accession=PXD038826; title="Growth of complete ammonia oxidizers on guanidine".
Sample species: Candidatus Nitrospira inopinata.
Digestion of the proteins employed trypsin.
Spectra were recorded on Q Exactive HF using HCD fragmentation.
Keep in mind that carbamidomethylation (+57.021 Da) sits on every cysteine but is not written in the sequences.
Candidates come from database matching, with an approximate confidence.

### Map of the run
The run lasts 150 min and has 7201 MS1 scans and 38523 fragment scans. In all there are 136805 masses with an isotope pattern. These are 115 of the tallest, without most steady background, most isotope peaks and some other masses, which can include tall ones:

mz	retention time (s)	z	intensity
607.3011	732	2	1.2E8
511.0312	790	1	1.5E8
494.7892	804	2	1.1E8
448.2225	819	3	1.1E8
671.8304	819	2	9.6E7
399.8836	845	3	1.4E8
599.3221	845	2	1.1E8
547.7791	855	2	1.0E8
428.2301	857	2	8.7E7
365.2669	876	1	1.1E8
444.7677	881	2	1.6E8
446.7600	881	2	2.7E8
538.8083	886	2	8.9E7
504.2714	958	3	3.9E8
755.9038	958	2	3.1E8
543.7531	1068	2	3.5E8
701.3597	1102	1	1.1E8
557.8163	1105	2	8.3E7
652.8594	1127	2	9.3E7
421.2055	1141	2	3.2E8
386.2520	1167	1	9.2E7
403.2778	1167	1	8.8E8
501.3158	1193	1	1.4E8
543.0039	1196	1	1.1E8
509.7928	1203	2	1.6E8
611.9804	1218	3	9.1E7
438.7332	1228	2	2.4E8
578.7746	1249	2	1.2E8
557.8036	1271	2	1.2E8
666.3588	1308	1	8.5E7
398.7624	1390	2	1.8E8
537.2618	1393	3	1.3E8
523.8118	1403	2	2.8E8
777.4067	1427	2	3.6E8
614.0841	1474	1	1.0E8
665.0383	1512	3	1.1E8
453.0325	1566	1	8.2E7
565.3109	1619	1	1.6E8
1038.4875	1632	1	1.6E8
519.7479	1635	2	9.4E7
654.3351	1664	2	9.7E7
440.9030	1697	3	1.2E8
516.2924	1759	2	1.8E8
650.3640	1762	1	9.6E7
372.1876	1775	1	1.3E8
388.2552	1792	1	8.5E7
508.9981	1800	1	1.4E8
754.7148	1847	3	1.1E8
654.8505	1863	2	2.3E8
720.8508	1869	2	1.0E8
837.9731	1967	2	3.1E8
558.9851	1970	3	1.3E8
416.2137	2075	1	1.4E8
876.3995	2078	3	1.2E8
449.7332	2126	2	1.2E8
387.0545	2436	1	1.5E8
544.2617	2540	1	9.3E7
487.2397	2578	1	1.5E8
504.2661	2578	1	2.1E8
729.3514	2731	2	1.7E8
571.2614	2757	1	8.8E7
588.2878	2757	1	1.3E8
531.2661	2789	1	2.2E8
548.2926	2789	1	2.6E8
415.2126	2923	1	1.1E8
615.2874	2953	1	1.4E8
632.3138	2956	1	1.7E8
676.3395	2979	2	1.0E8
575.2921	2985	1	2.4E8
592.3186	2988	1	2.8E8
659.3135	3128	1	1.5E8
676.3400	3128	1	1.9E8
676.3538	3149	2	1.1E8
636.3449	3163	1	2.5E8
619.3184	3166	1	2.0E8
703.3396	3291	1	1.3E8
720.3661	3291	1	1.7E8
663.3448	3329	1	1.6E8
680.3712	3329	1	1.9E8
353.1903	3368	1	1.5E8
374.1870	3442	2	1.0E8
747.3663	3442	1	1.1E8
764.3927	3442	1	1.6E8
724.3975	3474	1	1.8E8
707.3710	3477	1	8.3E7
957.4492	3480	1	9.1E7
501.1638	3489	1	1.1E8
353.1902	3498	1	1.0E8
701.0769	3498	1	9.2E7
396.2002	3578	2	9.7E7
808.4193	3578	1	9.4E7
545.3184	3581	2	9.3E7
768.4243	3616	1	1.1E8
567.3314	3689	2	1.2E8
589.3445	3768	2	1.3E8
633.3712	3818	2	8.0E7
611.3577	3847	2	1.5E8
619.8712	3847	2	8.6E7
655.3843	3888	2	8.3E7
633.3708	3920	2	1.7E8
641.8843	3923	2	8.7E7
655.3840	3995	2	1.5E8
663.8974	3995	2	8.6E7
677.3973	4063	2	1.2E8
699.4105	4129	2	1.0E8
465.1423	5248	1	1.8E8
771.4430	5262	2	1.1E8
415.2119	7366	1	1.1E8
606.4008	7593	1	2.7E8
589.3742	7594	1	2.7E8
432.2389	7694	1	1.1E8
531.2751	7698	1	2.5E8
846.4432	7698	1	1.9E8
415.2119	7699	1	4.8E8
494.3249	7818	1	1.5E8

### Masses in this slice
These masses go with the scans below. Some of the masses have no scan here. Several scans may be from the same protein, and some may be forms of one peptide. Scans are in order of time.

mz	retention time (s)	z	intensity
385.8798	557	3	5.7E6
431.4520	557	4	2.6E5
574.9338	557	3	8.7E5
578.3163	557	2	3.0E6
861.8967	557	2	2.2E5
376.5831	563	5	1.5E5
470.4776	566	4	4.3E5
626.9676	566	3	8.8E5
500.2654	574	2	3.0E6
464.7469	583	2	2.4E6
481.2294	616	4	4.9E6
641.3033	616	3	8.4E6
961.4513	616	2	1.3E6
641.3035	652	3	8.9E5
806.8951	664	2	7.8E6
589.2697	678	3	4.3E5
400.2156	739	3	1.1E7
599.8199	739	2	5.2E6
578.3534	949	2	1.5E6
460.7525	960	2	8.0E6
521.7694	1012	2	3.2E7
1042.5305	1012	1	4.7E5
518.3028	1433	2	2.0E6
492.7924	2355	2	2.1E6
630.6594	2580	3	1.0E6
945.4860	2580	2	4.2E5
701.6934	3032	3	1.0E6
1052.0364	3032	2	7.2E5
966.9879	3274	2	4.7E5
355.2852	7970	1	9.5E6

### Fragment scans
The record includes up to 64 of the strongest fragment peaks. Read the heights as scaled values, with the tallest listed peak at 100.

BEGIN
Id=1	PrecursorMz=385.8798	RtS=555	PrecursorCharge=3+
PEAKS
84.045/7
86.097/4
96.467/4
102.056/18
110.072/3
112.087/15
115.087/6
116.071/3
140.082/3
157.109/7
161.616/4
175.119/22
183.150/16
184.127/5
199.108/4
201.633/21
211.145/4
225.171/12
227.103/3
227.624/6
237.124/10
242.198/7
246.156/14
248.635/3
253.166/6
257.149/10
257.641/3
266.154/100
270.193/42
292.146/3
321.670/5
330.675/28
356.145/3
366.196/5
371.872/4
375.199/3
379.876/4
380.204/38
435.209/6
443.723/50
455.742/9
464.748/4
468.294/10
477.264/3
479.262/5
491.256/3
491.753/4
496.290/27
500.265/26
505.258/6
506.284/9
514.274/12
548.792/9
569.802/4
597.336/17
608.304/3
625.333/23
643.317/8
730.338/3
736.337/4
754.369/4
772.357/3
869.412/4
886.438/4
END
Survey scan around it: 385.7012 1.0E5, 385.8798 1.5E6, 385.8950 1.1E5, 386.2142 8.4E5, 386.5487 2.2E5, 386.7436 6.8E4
Peak annotations:
ion	m/z
Imm-E-H2O	84.045
Imm-L/I	86.097
Imm-E	102.056
Imm-R-NH3	112.087
y1-H2O	157.109
y1	175.119
internal-LP-CO	183.150
b3++	184.127
internal-PE-CO	199.108
y3++	201.633
internal-LP	211.145
internal-PE	227.103
a2	242.198
y2	246.156
b2-NH3	253.166
y4-H2O++	257.149
y4-NH3++	257.641
y4++	266.154
b2	270.193
y5-H2O++	321.670
y5++	330.675
internal-PEE	356.145
p-H2O+++	379.876
p-NH3+++	380.204
y7-NH3++	435.209
y7++	443.723
b7++	455.742
a4	468.294
b4-NH3	479.262
b8++	491.256
y8-NH3++	491.753
b4	496.290
y8++	500.265
y4-NH3	514.274
a5	597.336
b5-NH3	608.304
b5	625.333
y5-NH3	643.317
b6	754.369
y6-NH3	772.357
y7-NH3	869.412
y7	886.438
Peptide: RLPEEERAR
Match confidence: secure, 99%
Alternatives: none
From: Chlorite dismutase (cld, A0A0S4KKY5, Candidatus Nitrospira)

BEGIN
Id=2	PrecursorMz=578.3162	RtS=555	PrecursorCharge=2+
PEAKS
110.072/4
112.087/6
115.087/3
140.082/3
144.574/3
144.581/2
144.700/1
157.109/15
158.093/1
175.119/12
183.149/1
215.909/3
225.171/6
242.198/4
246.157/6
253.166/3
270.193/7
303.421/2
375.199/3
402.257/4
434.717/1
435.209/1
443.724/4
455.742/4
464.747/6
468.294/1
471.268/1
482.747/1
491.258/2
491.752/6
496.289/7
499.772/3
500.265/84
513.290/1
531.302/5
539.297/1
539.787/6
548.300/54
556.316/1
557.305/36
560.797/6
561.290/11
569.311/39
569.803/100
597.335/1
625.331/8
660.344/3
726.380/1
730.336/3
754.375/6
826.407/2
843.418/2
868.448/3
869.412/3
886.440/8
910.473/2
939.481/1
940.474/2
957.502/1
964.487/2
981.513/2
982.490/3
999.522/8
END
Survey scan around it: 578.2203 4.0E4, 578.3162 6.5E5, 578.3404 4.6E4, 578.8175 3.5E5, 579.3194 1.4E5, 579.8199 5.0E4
The same neutral mass as scan 1, at another charge and at about the same time. Recurring here: scan 1's b6, b7++, b8++, y1, y2, y7, y7++ and y8++.
Peak annotations:
ion	m/z
Imm-R-NH3	112.087
y1-H2O	157.109
y1-NH3	158.093
y1	175.119
a2	242.198
y2	246.157
b2-NH3	253.166
b2	270.193
y3	402.257
y7-H2O++	434.717
y7-NH3++	435.209
y7++	443.724
b7++	455.742
a4	468.294
b8-NH3++	482.747
b8++	491.258
y8-NH3++	491.752
b4	496.289
y8++	500.265
y4-H2O	513.290
y4	531.302
p-H2O++	569.311
p-NH3++	569.803
a5	597.335
b5	625.331
y5	660.344
a6	726.380
b6	754.375
y7-NH3	869.412
y7	886.440
b7	910.473
b8-NH3	964.487
b8	981.513
y8-NH3	982.490
y8	999.522
Peptide: RLPEEERAR
Match confidence: secure, 99%
Alternatives: none
From: Chlorite dismutase (cld, A0A0S4KKY5, Candidatus Nitrospira)

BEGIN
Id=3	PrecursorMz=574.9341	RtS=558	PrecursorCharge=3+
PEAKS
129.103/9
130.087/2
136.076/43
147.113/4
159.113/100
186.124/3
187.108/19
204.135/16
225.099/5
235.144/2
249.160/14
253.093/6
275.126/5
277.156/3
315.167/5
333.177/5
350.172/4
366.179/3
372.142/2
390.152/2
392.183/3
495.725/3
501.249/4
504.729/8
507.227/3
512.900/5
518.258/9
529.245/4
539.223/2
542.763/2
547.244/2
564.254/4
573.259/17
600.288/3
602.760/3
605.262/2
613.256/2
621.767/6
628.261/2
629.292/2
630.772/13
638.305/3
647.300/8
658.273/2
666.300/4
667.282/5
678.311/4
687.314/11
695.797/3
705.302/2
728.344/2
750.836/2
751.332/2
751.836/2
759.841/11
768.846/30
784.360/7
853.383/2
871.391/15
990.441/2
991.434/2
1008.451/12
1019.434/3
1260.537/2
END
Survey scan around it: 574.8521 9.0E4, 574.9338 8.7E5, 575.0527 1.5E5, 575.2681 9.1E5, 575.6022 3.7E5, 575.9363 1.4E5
Peak annotations:
ion	m/z
y1-H2O	129.103
y1-NH3	130.087
Imm-Y	136.076
y1	147.113
a2	159.113
y2-H2O	186.124
b2	187.108
y2	204.135
internal-HS	225.099
internal-YI-CO	249.160
internal-DH	253.093
internal-HH	275.126
internal-YI	277.156
y3-H2O	315.167
y3	333.177
b3	350.172
internal-IDH	366.179
internal-DHH	390.152
internal-YID	392.183
y9-H2O++	495.725
y9++	504.729
y13+++	512.900
y5	518.258
internal-YIDH	529.245
y10-H2O++	564.254
y10++	573.259
y11-H2O++	621.767
y6-H2O	629.292
y11++	630.772
y6	647.300
y12-H2O++	678.311
y12++	687.314
b13-H2O++	751.332
b13-H2O++ 13C	751.836
y13-H2O++	759.841
y13++	768.846
y7	784.360
y8-H2O	853.383
y8	871.391
y9-H2O	990.441
y9	1008.451
y11	1260.537
Peptide: SVYIDHHSHEGQEGK
Match confidence: secure, 99%
Alternatives: none
From: Chlorite dismutase (cld, A0A0S4KKY5, Candidatus Nitrospira)

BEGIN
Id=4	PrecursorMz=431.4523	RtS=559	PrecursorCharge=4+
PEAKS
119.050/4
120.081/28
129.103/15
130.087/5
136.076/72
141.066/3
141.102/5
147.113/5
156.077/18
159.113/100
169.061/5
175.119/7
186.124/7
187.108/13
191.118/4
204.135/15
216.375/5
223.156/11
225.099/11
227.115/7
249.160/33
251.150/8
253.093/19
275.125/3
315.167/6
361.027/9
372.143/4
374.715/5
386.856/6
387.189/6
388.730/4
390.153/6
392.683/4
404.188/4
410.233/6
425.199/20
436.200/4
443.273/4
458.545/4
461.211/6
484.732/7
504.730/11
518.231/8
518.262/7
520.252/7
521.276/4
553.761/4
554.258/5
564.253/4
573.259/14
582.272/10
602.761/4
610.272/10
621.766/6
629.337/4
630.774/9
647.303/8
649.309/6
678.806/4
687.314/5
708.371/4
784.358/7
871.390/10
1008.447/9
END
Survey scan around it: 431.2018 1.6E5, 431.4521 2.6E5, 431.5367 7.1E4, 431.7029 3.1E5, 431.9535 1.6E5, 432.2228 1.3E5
Same neutral mass as scan 3, at another charge and at about the same time. The peaks in common include scan 3's y6, y7, y8, y9, y9++, y10++, y11++ and y12++.
Peak annotations:
ion	m/z
y1-H2O	129.103
y1-NH3	130.087
Imm-Y	136.076
y1	147.113
a2	159.113
y2-H2O	186.124
b2	187.108
y2	204.135
internal-HS	225.099
internal-DH	253.093
internal-HH	275.125
y3-H2O	315.167
internal-DHH	390.153
y7++	392.683
y8++	436.200
y12+++	458.545
b8-H2O++	461.211
y9++	504.730
y5	518.262
y10-H2O++	564.253
y10++	573.259
y11-H2O++	621.766
y11++	630.774
y6	647.303
y12-NH3++	678.806
y12++	687.314
y7	784.358
y8	871.390
y9	1008.447
Peptide: SVYIDHHSHEGQEGK
Match confidence: secure, 99%
Alternatives: none
From: Chlorite dismutase (cld, A0A0S4KKY5, Candidatus Nitrospira)

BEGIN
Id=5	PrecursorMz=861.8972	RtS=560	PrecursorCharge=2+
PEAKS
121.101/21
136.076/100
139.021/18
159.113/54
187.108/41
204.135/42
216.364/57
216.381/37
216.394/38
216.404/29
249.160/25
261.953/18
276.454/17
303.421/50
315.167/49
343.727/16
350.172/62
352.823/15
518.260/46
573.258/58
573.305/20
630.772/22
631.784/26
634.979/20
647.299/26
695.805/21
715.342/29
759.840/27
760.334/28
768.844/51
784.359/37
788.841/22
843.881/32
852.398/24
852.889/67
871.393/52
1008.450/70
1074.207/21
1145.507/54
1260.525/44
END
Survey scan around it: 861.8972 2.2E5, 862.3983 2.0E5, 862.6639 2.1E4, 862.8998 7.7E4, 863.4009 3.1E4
The same neutral mass as scan 4, in a different charge state and at about the same time. Recurring here: scan 4's y2, y5, y6, y7, y8, y9, y10++ and y11++.
Peak annotations:
ion	m/z
Imm-Y	136.076
a2	159.113
b2	187.108
y2	204.135
y3-H2O	315.167
b3	350.172
y5	518.260
y10++	573.258
y11++	630.772
b11++	631.784
y6	647.299
b12++	695.805
b6	715.342
y13-H2O++	759.840
b13++	760.334
y13++	768.844
y7	784.359
b14++	788.841
b7	852.398
p-H2O++	852.889
y8	871.393
y9	1008.450
y10	1145.507
y11	1260.525
Peptide: SVYIDHHSHEGQEGK
Match confidence: secure, 99%
Alternatives: none
From: Chlorite dismutase (cld, A0A0S4KKY5, Candidatus Nitrospira)

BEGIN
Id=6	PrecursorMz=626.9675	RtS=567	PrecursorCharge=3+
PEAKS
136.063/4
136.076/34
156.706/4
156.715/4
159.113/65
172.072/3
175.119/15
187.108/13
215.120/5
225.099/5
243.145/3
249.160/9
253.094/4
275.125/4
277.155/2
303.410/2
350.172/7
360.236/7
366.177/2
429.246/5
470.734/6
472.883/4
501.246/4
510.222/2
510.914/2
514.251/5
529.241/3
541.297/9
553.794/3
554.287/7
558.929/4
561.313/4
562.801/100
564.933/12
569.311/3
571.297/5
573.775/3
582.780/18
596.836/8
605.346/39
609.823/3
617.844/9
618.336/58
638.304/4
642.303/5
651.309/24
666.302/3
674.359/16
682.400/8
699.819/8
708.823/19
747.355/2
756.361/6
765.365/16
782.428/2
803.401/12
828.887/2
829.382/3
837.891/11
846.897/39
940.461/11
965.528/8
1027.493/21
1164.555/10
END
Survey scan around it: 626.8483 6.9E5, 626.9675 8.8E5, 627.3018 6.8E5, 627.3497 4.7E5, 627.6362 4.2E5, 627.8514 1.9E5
Relative to scan 3, this peptide measures about 156.10 Da heavier. Shared peaks include scan 3's b2 and b3. Shifted by that mass: that scan's y2 to 360.236 (y3 here), y5 to 674.359 (y6 here), y6 to 803.401 (y7 here), y7 to 940.461 (y8 here), y8 to 1027.493 (y9 here).
Peak annotations:
ion	m/z
Imm-Y	136.076
a2	159.113
y1	175.119
b2	187.108
internal-HS	225.099
internal-YI-CO	249.160
internal-DH	253.094
internal-HH	275.125
internal-YI	277.155
b3	350.172
y3	360.236
internal-IDH	366.177
y8++	470.734
y9++	514.251
internal-YIDH	529.241
y14+++	564.933
y10-H2O++	573.775
y10++	582.780
y11-H2O++	642.303
y11++	651.309
y6	674.359
y12-H2O++	699.819
y12++	708.823
y13-H2O++	756.361
y13++	765.365
y7	803.401
y14-H2O++	837.891
y14++	846.897
y8	940.461
y9	1027.493
y10	1164.555
Peptide: SVYIDHHSHEGQEGKR
Match confidence: secure, 99%
Alternatives: none
From: Chlorite dismutase (cld, A0A0S4KKY5, Candidatus Nitrospira)

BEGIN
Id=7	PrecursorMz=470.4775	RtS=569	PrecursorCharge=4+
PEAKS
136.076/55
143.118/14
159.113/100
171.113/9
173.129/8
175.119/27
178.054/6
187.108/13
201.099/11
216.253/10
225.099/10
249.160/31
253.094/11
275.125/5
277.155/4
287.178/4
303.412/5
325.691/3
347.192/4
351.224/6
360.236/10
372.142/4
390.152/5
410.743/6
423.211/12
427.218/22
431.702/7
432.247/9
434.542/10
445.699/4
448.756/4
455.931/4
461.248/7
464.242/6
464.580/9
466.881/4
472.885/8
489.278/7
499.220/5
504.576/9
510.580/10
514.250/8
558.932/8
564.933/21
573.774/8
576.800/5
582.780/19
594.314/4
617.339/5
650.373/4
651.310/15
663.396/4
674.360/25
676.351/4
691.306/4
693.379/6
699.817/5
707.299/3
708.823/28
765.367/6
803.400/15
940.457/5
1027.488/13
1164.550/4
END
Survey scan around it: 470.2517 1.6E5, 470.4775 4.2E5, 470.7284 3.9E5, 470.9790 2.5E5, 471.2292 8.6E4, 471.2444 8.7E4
The same neutral mass as scan 6, at another charge and at about the same time. Recurring here: scan 6's y9, y9++, y10, y10++, y11++, y12++, y13++ and y14+++.
Peak annotations:
ion	m/z
Imm-Y	136.076
a2	159.113
y1	175.119
b2	187.108
internal-HS	225.099
internal-YI-CO	249.160
internal-DH	253.094
internal-HH	275.125
internal-YI	277.155
y3	360.236
internal-DHH	390.152
y11+++	434.542
y12+++	472.885
y4	489.278
internal-HHSH	499.220
y13+++	510.580
y9++	514.250
y14+++	564.933
y10-H2O++	573.774
y10++	582.780
y5	617.339
y11++	651.310
y6	674.360
y12-H2O++	699.817
y12++	708.823
y13++	765.367
y7	803.400
y8	940.457
y9	1027.488
y10	1164.550
Peptide: SVYIDHHSHEGQEGKR
Match confidence: secure, 99%
Alternatives: none
From: Chlorite dismutase (cld, A0A0S4KKY5, Candidatus Nitrospira)

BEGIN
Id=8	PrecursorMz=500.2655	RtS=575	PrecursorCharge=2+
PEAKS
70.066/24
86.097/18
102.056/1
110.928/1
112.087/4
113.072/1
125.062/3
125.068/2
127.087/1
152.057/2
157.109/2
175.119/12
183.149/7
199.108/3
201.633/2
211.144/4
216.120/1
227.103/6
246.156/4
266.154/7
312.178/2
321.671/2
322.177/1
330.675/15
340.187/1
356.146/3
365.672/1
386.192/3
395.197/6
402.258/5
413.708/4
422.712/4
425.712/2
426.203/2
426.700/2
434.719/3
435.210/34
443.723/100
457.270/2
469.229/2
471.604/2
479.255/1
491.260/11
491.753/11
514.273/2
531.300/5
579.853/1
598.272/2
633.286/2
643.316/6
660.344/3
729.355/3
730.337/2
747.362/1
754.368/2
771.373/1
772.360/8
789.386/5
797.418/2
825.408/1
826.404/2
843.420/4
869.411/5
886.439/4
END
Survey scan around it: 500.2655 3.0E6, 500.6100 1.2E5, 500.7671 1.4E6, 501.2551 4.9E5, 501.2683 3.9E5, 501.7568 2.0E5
Relative to scan 1, the neutral mass is about 156.10 Da lighter. The peaks in common include scan 1's y1, y2, y4++, y5++, y7 and y7++. Shifted by that mass: scan 1's b4 to 340.187 (b3 here), b5 to 469.229 (b4 here), b6 to 598.272 (b5 here).
Peak annotations:
ion	m/z
Imm-P	70.066
Imm-L/I	86.097
Imm-E	102.056
Imm-R-NH3	112.087
y1-H2O	157.109
y1	175.119
a2	183.149
internal-PE-CO	199.108
b2	211.144
internal-PE	227.103
y2	246.156
y4++	266.154
y5-H2O++	321.671
b3-H2O	322.177
y5++	330.675
b3	340.187
internal-PEE	356.146
y6-H2O++	386.192
y6++	395.197
y3	402.258
y7-H2O++	434.719
y7-NH3++	435.210
y7++	443.723
b4	469.229
p-H2O++	491.260
p-NH3++	491.753
y4-NH3	514.273
y4	531.300
b5	598.272
y5-NH3	643.316
y5	660.344
b6	754.368
y6-H2O	771.373
y6-NH3	772.360
y6	789.386
a7	797.418
b7	825.408
y7-NH3	869.411
y7	886.439
Peptide: LPEEERAR
Match confidence: secure, 99%
Alternatives: none
From: Chlorite dismutase (cld, A0A0S4KKY5, Candidatus Nitrospira)

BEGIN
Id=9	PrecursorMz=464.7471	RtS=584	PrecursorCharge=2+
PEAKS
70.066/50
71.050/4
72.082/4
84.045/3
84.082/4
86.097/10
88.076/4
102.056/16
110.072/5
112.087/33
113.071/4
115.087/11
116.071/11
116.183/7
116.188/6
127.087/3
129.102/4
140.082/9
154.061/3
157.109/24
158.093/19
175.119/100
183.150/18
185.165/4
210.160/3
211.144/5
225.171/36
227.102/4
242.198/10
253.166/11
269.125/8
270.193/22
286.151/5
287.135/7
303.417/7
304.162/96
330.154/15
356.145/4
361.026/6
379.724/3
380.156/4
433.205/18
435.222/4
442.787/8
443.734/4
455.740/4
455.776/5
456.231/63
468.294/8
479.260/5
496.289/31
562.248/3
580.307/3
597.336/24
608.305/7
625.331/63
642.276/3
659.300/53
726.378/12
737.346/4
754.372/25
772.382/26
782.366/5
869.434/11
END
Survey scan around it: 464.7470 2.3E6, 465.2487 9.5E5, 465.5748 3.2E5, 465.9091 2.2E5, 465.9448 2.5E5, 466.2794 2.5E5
Compared with scan 1, the neutral mass is about 227.14 Da lighter. The peaks in common include scan 1's b2, b4, b5, b6 and y1. Moved by the same mass, divided by the ion's charge: scan 1's y7 to 659.300 (y5 here), y7++ to 330.154 (y5++ here).
Peak annotations:
ion	m/z
Imm-P	70.066
Imm-E-H2O	84.045
Imm-L/I	86.097
Imm-E	102.056
Imm-R-NH3	112.087
y1-H2O	157.109
y1-NH3	158.093
y1	175.119
internal-LP-CO	183.150
internal-LP	211.144
internal-PE	227.102
a2	242.198
b2-NH3	253.166
b2	270.193
y2-H2O	286.151
y2-NH3	287.135
y2	304.162
y5++	330.154
internal-PEE	356.145
y3	433.205
p-H2O++	455.740
p-NH3++	456.231
a4	468.294
b4-NH3	479.260
b4	496.289
y4	562.248
a5	597.336
b5-NH3	608.305
b5	625.331
y5-NH3	642.276
y5	659.300
a6	726.378
b6-NH3	737.346
b6	754.372
y6	772.382
Peptide: RLPEEER
Match confidence: secure, 99%
Alternatives: none
From: Chlorite dismutase (cld, A0A0S4KKY5, Candidatus Nitrospira)

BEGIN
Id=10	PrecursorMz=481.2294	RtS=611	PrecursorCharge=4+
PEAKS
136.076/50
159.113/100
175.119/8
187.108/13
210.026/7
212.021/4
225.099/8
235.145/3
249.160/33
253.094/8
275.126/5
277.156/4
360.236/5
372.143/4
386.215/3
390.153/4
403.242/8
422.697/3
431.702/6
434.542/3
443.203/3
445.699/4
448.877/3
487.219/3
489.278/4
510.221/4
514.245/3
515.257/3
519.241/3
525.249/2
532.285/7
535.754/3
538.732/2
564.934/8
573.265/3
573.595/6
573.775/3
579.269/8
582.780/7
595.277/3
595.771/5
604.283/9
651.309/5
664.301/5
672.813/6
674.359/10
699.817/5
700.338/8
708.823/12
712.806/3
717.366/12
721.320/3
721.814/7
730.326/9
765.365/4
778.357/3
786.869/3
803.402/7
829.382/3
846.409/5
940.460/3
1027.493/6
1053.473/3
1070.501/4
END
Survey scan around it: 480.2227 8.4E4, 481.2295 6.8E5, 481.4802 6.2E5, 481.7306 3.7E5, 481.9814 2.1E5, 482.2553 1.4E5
Against scan 7, this peptide measures about 43.01 Da heavier. Recurring here: that scan's b2 and y1. Shifted by that mass: that scan's y3 to 403.242, y4 to 532.285, y6 to 717.366, y7 to 846.409, y9 to 1070.501.
Peak annotations:
ion	m/z
Imm-Y	136.076
a2	159.113
y1	175.119
b2	187.108
internal-HS	225.099
internal-YI-CO	249.160
internal-DH	253.094
internal-HH	275.126
internal-YI	277.156
y3-NH3	386.215
internal-DHH	390.153
y3	403.242
y11+++	448.877
y12+++	487.219
y4-NH3	515.257
y4	532.285
y9++	535.754
y14+++	579.269
y10-H2O++	595.277
y10-NH3++	595.771
y10++	604.283
y11-NH3++	664.301
y11++	672.813
y6-NH3	700.338
y6	717.366
y12-H2O++	721.320
y12-NH3++	721.814
y12++	730.326
y13-NH3++	778.357
y13++	786.869
y7-NH3	829.382
y7	846.409
y9-NH3	1053.473
y9	1070.501
Peptide: SVYIDHHSHEGQEGK(carb)R
Match confidence: probable, 85%
Alternatives: none
From: Chlorite dismutase (cld, A0A0S4KKY5, Candidatus Nitrospira)

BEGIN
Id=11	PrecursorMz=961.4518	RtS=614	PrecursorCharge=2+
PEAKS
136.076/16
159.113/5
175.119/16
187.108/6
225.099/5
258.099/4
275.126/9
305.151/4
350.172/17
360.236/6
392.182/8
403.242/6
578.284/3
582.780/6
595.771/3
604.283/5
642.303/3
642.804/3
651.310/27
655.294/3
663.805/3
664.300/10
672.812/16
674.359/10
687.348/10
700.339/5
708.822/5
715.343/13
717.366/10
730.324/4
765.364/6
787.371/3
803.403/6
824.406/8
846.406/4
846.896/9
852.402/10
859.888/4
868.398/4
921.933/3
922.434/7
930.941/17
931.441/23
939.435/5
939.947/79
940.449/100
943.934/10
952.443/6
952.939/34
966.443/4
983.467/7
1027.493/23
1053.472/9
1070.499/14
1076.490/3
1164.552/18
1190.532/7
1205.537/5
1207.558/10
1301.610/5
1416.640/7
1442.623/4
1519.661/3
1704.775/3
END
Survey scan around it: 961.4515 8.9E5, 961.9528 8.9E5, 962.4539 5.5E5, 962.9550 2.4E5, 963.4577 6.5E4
The same neutral mass as scan 10, at another charge and at about the same time. The peaks in common include that scan's y1, y3, y6, y7, y9, y10++, y11++ and y12++.
Peak annotations:
ion	m/z
Imm-Y	136.076
a2	159.113
y1	175.119
b2	187.108
b3	350.172
internal-YID	392.182
y3	403.242
b5	578.284
y10-NH3++	595.771
y10++	604.283
y11-H2O++	663.805
y11-NH3++	664.300
y11++	672.812
a6	687.348
y6-NH3	700.339
b6	715.343
y6	717.366
y12++	730.324
a7	824.406
y7	846.406
b7	852.402
y14-NH3++	859.888
y14++	868.398
b8	939.435
p-H2O++	952.443
p-NH3++	952.939
y8-NH3	966.443
y8	983.467
y9-NH3	1053.472
y9	1070.499
b9	1076.490
y10-NH3	1190.532
b10	1205.537
y10	1207.558
y12-NH3	1442.623
b13	1519.661
Peptide: SVYIDHHSHEGQEGK(carb)R
Match confidence: probable, 85%
Alternatives: none
From: Chlorite dismutase (cld, A0A0S4KKY5, Candidatus Nitrospira)

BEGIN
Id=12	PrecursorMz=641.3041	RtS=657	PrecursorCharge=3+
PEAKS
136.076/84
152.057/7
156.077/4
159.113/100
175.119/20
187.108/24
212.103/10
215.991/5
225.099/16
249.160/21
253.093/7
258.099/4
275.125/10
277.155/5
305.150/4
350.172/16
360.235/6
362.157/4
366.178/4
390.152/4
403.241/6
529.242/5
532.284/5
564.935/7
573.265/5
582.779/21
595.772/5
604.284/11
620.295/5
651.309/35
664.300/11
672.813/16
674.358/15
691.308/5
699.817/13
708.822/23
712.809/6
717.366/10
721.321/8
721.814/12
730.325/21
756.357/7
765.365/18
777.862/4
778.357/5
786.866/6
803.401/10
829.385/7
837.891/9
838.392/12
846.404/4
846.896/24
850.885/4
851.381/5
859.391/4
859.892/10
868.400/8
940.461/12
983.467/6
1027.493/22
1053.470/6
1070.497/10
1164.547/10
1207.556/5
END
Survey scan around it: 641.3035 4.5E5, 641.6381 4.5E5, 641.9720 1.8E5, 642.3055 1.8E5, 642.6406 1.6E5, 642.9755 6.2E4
Same neutral mass as scan 11, in a different charge state. The peaks in common include scan 11's y7, y8, y9, y10, y10++, y11++, y12++ and y14++.
Peak annotations:
ion	m/z
Imm-Y	136.076
a2	159.113
y1	175.119
b2	187.108
internal-HS	225.099
internal-YI-CO	249.160
internal-DH	253.093
internal-HH	275.125
internal-YI	277.155
b3	350.172
internal-HHS	362.157
internal-IDH	366.178
internal-DHH	390.152
y3	403.241
internal-YIDH	529.242
y4	532.284
y10-NH3++	595.772
y10++	604.284
y11-NH3++	664.300
y11++	672.813
y6	717.366
y12-H2O++	721.321
y12-NH3++	721.814
y12++	730.325
y13-H2O++	777.862
y13-NH3++	778.357
y13++	786.866
y7-NH3	829.385
y7	846.404
y14-H2O++	859.391
y14-NH3++	859.892
y14++	868.400
y8	983.467
y9-NH3	1053.470
y9	1070.497
y10	1207.556
Peptide: SVYIDHHSHEGQEGK(carb)R
Match confidence: favoured, 80%
Alternatives: none
From: Chlorite dismutase (cld, A0A0S4KKY5, Candidatus Nitrospira), if the peptide is right

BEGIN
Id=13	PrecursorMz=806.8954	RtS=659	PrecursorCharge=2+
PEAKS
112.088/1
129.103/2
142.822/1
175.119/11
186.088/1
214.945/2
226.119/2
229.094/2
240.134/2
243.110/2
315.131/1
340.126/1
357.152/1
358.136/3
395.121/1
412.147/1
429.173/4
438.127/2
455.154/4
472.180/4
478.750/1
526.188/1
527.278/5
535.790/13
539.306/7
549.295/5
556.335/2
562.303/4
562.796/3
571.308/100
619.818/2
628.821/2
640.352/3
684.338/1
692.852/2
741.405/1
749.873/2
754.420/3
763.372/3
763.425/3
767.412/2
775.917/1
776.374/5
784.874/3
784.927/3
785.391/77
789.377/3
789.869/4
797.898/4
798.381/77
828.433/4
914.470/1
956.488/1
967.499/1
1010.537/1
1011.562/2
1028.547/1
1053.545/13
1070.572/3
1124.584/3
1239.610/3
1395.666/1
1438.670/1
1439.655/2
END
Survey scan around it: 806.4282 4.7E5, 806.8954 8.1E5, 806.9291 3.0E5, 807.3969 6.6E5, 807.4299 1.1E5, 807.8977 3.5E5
Peak annotations:
ion	m/z
Imm-R-NH3	112.088
y1	175.119
internal-PQ	226.119
b2	229.094
internal-NQ	243.110
internal-QDA	315.131
b3-NH3	340.126
b3	357.152
internal-NQD	358.136
internal-NQDA	429.173
b4-NH3	455.154
b4	472.180
y8-NH3++	478.750
b5-NH3	526.188
y9-NH3++	527.278
y9++	535.790
y4-NH3	539.306
y4	556.335
y10-H2O++	562.303
y10-NH3++	562.796
y10++	571.308
y11-H2O++	619.818
y11++	628.821
y5-NH3	640.352
y12-NH3++	684.338
y12++	692.852
y6-NH3	741.405
y13++	749.873
p-NH3++	798.381
y7-NH3	828.433
y8-NH3	956.488
y9-NH3	1053.545
y9	1070.572
y10-NH3	1124.584
y11-NH3	1239.610
b13	1438.670
Peptide: (carb)-ANQDAPQSTTPQRR
Match confidence: favoured, 70%
Alternatives: none
From: Chlorite dismutase (cld, A0A0S4KKY5, Candidatus Nitrospira), if the peptide is right

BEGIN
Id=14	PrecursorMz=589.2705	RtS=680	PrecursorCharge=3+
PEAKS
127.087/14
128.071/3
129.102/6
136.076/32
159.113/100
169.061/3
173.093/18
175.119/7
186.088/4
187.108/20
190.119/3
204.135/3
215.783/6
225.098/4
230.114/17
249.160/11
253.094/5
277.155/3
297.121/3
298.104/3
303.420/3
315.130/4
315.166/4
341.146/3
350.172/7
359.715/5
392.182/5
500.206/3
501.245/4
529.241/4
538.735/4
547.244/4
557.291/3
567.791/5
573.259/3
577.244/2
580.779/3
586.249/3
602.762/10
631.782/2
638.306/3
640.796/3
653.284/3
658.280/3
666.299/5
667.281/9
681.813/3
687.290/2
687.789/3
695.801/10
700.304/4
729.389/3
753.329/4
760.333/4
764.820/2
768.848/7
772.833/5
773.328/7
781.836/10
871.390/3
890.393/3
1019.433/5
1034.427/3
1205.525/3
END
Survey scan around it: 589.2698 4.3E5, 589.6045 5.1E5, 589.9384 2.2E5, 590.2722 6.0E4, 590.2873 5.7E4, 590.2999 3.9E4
Peak annotations:
ion	m/z
y1-H2O	129.102
Imm-Y	136.076
y2-NH3	187.108
y2	204.135
b2	230.114
internal-EGQ-H2O	297.121
internal-EGQ	315.130
y3-H2O	315.166
internal-YID	392.182
internal-YIDH	529.241
y10++	573.259
b11++	653.284
y13-NH3++	760.333
y13++	768.848
b13-H2O++	772.833
b13-NH3++	773.328
b13++	781.836
y8	871.390
Peptide: (carb)-SVYIDHHSHEGQEGK
Match confidence: outside chance, 30%
Alternatives: none
From: Chlorite dismutase (cld, A0A0S4KKY5, Candidatus Nitrospira), if the peptide is right

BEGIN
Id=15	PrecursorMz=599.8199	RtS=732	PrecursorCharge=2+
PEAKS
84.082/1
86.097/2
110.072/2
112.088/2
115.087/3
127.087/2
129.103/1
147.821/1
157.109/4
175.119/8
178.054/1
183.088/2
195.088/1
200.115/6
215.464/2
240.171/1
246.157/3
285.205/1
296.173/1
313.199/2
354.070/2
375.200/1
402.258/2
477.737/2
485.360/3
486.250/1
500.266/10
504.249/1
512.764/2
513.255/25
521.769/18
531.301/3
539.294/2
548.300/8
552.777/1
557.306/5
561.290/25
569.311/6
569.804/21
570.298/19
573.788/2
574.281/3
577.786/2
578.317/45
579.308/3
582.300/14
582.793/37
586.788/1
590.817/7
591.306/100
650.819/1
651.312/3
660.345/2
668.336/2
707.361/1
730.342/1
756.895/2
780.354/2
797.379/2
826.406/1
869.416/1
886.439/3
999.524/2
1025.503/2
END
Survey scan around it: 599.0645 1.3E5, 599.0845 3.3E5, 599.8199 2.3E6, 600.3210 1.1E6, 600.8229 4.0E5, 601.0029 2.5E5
Relative to scan 2, this peptide measures about 43.01 Da heavier. Shared peaks include that scan's y1, y2, y3, y4, y5, y7, y8 and y8++. Moved by the same mass, divided by the ion's charge: that scan's b2 to 313.199, b4 to 539.294, b5 to 668.336, b6 to 797.379, b8++ to 512.764.
Peak annotations:
ion	m/z
Imm-L/I	86.097
Imm-R-NH3	112.088
y1-H2O	157.109
y1	175.119
b1	200.115
y2	246.157
a2	285.205
b2-NH3	296.173
b2	313.199
y3	402.258
y8++	500.266
b8-NH3++	504.249
b8++	512.764
y4	531.301
b4	539.294
p-H2O++	590.817
p-NH3++	591.306
b5-NH3	651.312
y5	660.345
b5	668.336
b6-NH3	780.354
b6	797.379
y7-NH3	869.416
y7	886.439
y8	999.524
Peptide: (carb)-RLPEEERAR
Match confidence: probable, 85%
Alternatives: none
From: Chlorite dismutase (cld, A0A0S4KKY5, Candidatus Nitrospira)

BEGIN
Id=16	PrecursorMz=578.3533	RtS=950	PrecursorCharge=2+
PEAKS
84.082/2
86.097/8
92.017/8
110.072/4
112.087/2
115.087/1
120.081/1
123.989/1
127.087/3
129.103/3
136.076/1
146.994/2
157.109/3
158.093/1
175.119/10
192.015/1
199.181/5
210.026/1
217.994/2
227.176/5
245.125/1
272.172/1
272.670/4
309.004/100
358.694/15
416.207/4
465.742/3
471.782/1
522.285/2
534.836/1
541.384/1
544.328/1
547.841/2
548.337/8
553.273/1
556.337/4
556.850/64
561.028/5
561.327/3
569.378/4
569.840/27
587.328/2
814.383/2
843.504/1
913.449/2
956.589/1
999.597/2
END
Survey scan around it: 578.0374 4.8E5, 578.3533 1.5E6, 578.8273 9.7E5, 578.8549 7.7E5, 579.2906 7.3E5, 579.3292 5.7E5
Peak annotations:
ion	m/z
Imm-L/I	86.097
Imm-R-NH3	112.087
y1-H2O	157.109
y1-NH3	158.093
y1	175.119
y2-NH3	245.125
a5	541.384
b5	569.378
p-NH3++	569.840
y5	587.328
y9	999.597
Peptide: RLTVVPGK(carb)SR
Match confidence: uncertain, 40%
Alternatives: none
From: Chlorite dismutase (cld, A0A0S4KKY5, Candidatus Nitrospira), if the peptide is right

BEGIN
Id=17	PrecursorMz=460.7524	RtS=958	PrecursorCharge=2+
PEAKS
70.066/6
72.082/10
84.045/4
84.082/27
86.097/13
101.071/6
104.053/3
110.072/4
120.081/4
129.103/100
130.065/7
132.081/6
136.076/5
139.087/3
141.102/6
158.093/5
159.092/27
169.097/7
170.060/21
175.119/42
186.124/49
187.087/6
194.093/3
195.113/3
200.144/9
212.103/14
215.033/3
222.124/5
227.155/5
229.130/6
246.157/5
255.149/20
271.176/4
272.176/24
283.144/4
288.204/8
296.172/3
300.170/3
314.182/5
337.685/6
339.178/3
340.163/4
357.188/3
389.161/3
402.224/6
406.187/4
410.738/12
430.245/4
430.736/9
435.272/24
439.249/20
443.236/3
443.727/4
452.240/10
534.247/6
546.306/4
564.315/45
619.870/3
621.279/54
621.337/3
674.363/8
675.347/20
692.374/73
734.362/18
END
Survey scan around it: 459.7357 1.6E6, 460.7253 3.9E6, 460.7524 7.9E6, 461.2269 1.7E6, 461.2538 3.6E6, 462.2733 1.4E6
Peak annotations:
ion	m/z
Imm-E-H2O	84.045
Imm-K-NH3	84.082
Imm-L/I	86.097
Imm-Q	101.071
Imm-F	120.081
y1-NH3	158.093
y1	175.119
b2-NH3	212.103
b2	229.130
y2-NH3	271.176
y2	288.204
y5-H2O++	337.685
b3-H2O	339.178
b3-NH3	340.163
b3	357.188
y6-NH3++	402.224
y6++	410.738
y3	435.272
p-NH3++	452.240
y4-H2O	546.306
y4	564.315
y5-H2O	674.363
y5-NH3	675.347
y5	692.374
Peptide: (carb)-GKQEFIR
Match confidence: favoured, 80%
Alternatives: GK(carb)QEFIR, outside chance, 5%
From: Chlorite dismutase (cld, A0A0S4KKY5, Candidatus Nitrospira)

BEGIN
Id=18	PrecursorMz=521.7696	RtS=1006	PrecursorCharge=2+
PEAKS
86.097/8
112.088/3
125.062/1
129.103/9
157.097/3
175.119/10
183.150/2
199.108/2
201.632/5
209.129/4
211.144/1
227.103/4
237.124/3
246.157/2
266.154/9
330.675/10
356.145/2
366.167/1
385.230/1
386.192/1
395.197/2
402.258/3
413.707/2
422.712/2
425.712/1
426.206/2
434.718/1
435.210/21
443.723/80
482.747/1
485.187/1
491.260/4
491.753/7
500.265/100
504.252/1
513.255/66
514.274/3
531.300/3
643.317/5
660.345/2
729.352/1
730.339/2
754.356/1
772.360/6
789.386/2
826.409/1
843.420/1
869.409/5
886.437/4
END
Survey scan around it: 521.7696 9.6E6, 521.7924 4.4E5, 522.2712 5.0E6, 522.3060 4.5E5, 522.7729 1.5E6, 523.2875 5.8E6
Against scan 8, this peptide measures about 43.01 Da heavier. Recurring here: scan 8's y4, y4++, y5, y5++, y6, y6++, y7 and y7++.
Peak annotations:
ion	m/z
Imm-L/I	86.097
Imm-R-NH3	112.088
a1	129.103
b1	157.097
y1	175.119
internal-PE-CO	199.108
internal-PE	227.103
y2	246.157
y4++	266.154
y5++	330.675
internal-PEE	356.145
y3-NH3	385.230
y6-H2O++	386.192
y6++	395.197
y3	402.258
b7-H2O++	425.712
y7-NH3++	435.210
y7++	443.723
internal-PEEE	485.187
p-NH3++	513.255
y4-NH3	514.274
y4	531.300
y5-NH3	643.317
y5	660.345
y6-NH3	772.360
y6	789.386
y7-NH3	869.409
y7	886.437
Peptide: (carb)-LPEEERAR
Match confidence: probable, 85%
Alternatives: none
From: Chlorite dismutase (cld, A0A0S4KKY5, Candidatus Nitrospira)

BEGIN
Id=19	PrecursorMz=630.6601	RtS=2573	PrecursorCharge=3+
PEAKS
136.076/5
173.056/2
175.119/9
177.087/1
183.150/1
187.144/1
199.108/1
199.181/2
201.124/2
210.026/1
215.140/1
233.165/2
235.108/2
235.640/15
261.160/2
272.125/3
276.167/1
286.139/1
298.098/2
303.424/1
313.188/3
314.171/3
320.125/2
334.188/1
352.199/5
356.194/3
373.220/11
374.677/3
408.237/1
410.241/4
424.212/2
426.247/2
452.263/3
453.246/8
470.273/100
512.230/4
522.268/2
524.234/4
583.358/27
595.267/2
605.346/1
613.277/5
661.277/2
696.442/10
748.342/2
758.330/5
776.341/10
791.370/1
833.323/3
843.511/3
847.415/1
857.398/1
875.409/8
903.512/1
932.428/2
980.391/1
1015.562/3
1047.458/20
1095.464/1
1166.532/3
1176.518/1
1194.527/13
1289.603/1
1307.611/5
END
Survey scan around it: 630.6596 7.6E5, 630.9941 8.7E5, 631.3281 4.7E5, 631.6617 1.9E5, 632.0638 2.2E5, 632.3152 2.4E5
Peak annotations:
ion	m/z
Imm-Y	136.076
internal-GD	173.056
y1	175.119
a2	187.144
internal-PT	199.108
b2	215.140
internal-FL-CO	233.165
y4++	235.640
internal-FL	261.160
internal-VGD	272.125
y2	276.167
internal-HC	298.098
internal-GDF	320.125
b3-H2O	334.188
b3	352.199
y3-NH3	356.194
y3	373.220
y4-H2O	452.263
y4-NH3	453.246
y4	470.273
b4	512.230
b9++	524.234
y5	583.358
b5-H2O	595.267
b5	613.277
y6	696.442
a6	748.342
b6-H2O	758.330
b6	776.341
y7	843.511
a7	847.415
b7-H2O	857.398
b7	875.409
b8	932.428
y9	1015.562
b9	1047.458
a10	1166.532
b10-H2O	1176.518
b10	1194.527
b11-H2O	1289.603
b11	1307.611
Peptide: TIHCTYVGDFLIPPTR
Match confidence: secure, 99%
Alternatives: none
From: Uncharacterized protein (NITINOP_0475, A0A0S4KT03, Candidatus Nitrospira)

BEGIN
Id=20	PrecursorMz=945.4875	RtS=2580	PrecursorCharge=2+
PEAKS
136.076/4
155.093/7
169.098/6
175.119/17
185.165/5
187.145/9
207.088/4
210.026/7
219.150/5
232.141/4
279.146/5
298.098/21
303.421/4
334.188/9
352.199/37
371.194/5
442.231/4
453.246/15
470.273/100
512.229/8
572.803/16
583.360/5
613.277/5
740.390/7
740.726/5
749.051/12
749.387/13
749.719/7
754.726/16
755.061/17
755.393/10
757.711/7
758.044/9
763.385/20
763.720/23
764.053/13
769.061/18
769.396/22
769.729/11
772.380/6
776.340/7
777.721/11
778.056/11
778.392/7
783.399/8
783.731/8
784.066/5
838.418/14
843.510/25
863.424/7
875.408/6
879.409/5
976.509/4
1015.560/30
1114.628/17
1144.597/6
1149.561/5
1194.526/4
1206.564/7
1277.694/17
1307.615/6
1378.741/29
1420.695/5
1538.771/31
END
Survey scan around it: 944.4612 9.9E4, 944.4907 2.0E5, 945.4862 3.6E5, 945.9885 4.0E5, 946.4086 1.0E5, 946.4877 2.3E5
Same neutral mass as scan 19, at another charge and at about the same time. Recurring here: that scan's b7, b10, b11, y1, y4, y5, y7 and y9.
Peak annotations:
ion	m/z
Imm-Y	136.076
y1	175.119
a2	187.145
internal-HC	298.098
b3-H2O	334.188
b3	352.199
y4-NH3	453.246
y4	470.273
b4	512.229
y5	583.360
b5	613.277
b6	776.340
y14++	838.418
y7	843.510
b7	875.408
y9	1015.560
y10	1114.628
b10	1194.526
y11	1277.694
b11	1307.615
y12	1378.741
b12	1420.695
y13	1538.771
Peptide: TIHCTYVGDFLIPPTR
Match confidence: secure, 99%
Alternatives: none
From: Uncharacterized protein (NITINOP_0475, A0A0S4KT03, Candidatus Nitrospira)

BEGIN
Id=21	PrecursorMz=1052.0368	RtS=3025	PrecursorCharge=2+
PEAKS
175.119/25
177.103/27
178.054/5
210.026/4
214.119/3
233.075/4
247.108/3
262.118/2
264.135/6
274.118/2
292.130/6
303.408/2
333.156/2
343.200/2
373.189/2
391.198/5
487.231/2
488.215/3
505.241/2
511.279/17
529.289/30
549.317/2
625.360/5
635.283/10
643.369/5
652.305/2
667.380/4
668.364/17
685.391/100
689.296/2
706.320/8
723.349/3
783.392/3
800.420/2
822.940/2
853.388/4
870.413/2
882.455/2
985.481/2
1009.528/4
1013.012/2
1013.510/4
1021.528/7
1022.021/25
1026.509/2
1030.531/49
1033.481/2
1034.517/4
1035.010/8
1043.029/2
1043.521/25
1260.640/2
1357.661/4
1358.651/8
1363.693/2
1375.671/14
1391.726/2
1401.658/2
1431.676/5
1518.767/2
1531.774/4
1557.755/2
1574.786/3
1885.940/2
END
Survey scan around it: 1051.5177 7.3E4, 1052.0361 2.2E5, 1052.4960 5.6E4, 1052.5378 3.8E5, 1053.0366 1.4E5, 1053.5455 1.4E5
Peak annotations:
ion	m/z
y1	175.119
internal-VN	214.119
internal-NF	262.118
a2	264.135
b2-H2O	274.118
b2	292.130
internal-NFA	333.156
b3-H2O	373.189
b3	391.198
b4-H2O	487.231
b4-NH3	488.215
b4	505.241
internal-PAWR	511.279
b5-NH3	635.283
b5	652.305
y5-NH3	668.364
y5	685.391
b6-NH3	706.320
b6	723.349
y6-NH3	783.392
y6	800.420
b7-NH3	853.388
b7	870.413
y7-NH3	882.455
b8	1033.481
p-H2O++	1043.029
p-NH3++	1043.521
y10-NH3	1363.693
b11-NH3	1401.658
Peptide: QYVNFAFYK(carb)VDPAWRR
Match confidence: probable, 90%
Alternatives: none
From: Chlorite dismutase (cld, A0A0S4KKY5, Candidatus Nitrospira)

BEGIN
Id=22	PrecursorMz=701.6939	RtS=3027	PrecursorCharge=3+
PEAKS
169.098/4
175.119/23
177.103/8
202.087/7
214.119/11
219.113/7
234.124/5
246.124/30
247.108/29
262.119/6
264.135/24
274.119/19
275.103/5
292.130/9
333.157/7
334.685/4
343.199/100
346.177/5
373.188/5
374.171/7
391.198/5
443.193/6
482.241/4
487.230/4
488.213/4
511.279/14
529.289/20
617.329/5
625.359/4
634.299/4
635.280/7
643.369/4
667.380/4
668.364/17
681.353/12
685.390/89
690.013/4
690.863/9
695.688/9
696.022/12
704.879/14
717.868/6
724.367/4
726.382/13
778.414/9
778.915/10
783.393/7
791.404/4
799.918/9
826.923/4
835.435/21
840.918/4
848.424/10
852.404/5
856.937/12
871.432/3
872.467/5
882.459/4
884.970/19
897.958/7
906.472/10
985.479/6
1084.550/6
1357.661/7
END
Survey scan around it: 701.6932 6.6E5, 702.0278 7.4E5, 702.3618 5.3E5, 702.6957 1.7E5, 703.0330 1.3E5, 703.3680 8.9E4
Same neutral mass as scan 21, in a different charge state and at about the same time. The peaks in common include that scan's b2, b3, y1 and y5.
Peak annotations:
ion	m/z
internal-PA	169.098
y1	175.119
internal-VN	214.119
internal-FA	219.113
internal-NF-CO	234.124
internal-NF	262.119
a2	264.135
b2-H2O	274.119
b2-NH3	275.103
b2	292.130
internal-NFA	333.157
y5-NH3++	334.685
y5++	343.199
b3-H2O	373.188
b3-NH3	374.171
b3	391.198
internal-FYK(carb)	482.241
b4-H2O	487.230
b4-NH3	488.213
internal-PAWR	511.279
y9++	617.329
b5-H2O	634.299
b5-NH3	635.280
y5-NH3	668.364
y5	685.390
y10++	690.863
p-H2O+++	695.688
p-NH3+++	696.022
y11-NH3++	717.868
y11++	726.382
y6-NH3	783.393
y12-NH3++	791.404
y12++	799.918
y13-NH3++	848.424
b7-H2O	852.404
y13++	856.937
y7-NH3	882.459
y14-NH3++	897.958
y14++	906.472
Peptide: QYVNFAFYK(carb)VDPAWRR
Match confidence: probable, 85%
Alternatives: none
From: Chlorite dismutase (cld, A0A0S4KKY5, Candidatus Nitrospira)

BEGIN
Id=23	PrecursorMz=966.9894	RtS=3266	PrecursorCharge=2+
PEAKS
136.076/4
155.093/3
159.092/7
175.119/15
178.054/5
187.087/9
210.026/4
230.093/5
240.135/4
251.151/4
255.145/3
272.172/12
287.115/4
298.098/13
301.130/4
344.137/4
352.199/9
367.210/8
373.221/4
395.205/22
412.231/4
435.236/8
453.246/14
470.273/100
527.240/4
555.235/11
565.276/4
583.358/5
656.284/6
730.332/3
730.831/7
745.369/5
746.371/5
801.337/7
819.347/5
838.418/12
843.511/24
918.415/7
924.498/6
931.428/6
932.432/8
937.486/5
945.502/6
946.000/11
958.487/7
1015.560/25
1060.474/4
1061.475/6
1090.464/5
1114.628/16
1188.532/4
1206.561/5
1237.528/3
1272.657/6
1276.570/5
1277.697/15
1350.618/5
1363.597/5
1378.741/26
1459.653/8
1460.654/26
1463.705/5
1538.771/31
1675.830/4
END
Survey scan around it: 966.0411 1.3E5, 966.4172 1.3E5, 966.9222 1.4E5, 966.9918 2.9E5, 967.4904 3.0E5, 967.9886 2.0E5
Relative to scan 20, the neutral mass is about 43.00 Da heavier. Shared peaks include scan 20's y5, y7, y9, y10, y11, y12, y13 and y14++. Shifted by that mass: scan 20's b3 to 395.205, b4 to 555.235, b5 to 656.284, b6 to 819.347, b7 to 918.415.
Peak annotations:
ion	m/z
Imm-Y	136.076
y1	175.119
b2-H2O	240.135
internal-IH	251.151
internal-HC	298.098
a3	367.210
y3	373.221
b3	395.205
y4-NH3	453.246
y4	470.273
a4	527.240
b4	555.235
y5	583.358
b5	656.284
b6-H2O	801.337
b6	819.347
y14++	838.418
y7	843.511
b7	918.415
y9	1015.560
b9	1090.464
y10	1114.628
b10	1237.528
y11	1277.697
b11	1350.618
y12	1378.741
b12	1463.705
y13	1538.771
y14	1675.830
Peptide: (carb)-TIHCTYVGDFLIPPTR
Match confidence: probable, 85%
Alternatives: none
From: Uncharacterized protein (NITINOP_0475, A0A0S4KT03, Candidatus Nitrospira)

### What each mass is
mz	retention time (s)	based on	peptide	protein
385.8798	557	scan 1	RLPEEERAR	cld
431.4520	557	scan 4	SVYIDHHSHEGQEGK	cld
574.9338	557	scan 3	SVYIDHHSHEGQEGK	cld
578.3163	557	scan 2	RLPEEERAR	cld
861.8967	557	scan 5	SVYIDHHSHEGQEGK	cld
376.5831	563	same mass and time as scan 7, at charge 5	SVYIDHHSHEGQEGKR	cld
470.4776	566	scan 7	SVYIDHHSHEGQEGKR	cld
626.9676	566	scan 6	SVYIDHHSHEGQEGKR	cld
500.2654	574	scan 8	LPEEERAR	cld
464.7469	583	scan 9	RLPEEER	cld
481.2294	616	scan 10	SVYIDHHSHEGQEGK(carb)R	cld
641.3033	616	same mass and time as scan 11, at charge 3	SVYIDHHSHEGQEGK(carb)R	cld
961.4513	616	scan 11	SVYIDHHSHEGQEGK(carb)R	cld
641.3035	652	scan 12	SVYIDHHSHEGQEGK(carb)R (uncertain)	cld, if the peptide is right
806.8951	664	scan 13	(carb)-ANQDAPQSTTPQRR (uncertain)	cld, if the peptide is right
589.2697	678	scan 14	(carb)-SVYIDHHSHEGQEGK (only a guess)	cld, if the peptide is right
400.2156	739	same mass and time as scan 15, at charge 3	(carb)-RLPEEERAR	cld
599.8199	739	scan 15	(carb)-RLPEEERAR	cld
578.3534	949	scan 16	RLTVVPGK(carb)SR (only a guess)	cld, if the peptide is right
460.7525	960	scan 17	(carb)-GKQEFIR (site uncertain)	cld
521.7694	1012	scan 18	(carb)-LPEEERAR	cld
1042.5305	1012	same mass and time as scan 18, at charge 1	(carb)-LPEEERAR	cld
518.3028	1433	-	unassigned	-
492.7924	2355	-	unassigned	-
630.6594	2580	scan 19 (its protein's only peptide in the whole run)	TIHCTYVGDFLIPPTR	Uncharacterized protein (A0A0S4KT03) (rests on one peptide)
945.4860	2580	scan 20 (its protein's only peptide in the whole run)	TIHCTYVGDFLIPPTR	Uncharacterized protein (A0A0S4KT03) (rests on one peptide)
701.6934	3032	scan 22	QYVNFAFYK(carb)VDPAWRR	cld
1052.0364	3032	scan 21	QYVNFAFYK(carb)VDPAWRR	cld
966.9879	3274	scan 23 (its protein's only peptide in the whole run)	(carb)-TIHCTYVGDFLIPPTR	Uncharacterized protein (A0A0S4KT03) (rests on one peptide)
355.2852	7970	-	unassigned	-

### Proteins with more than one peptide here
- Scans 1, 2, 3, 4, 5, 6, 7, 8, 9, 10, 11, 15, 17, 18, 21 and 22: 7 peptides of Chlorite dismutase (cld, A0A0S4KKY5, Candidatus Nitrospira). These scans cover residues 16-46 and 112-127 of its 240 residues. Scans 12, 13, 14 and 16 may belong here too.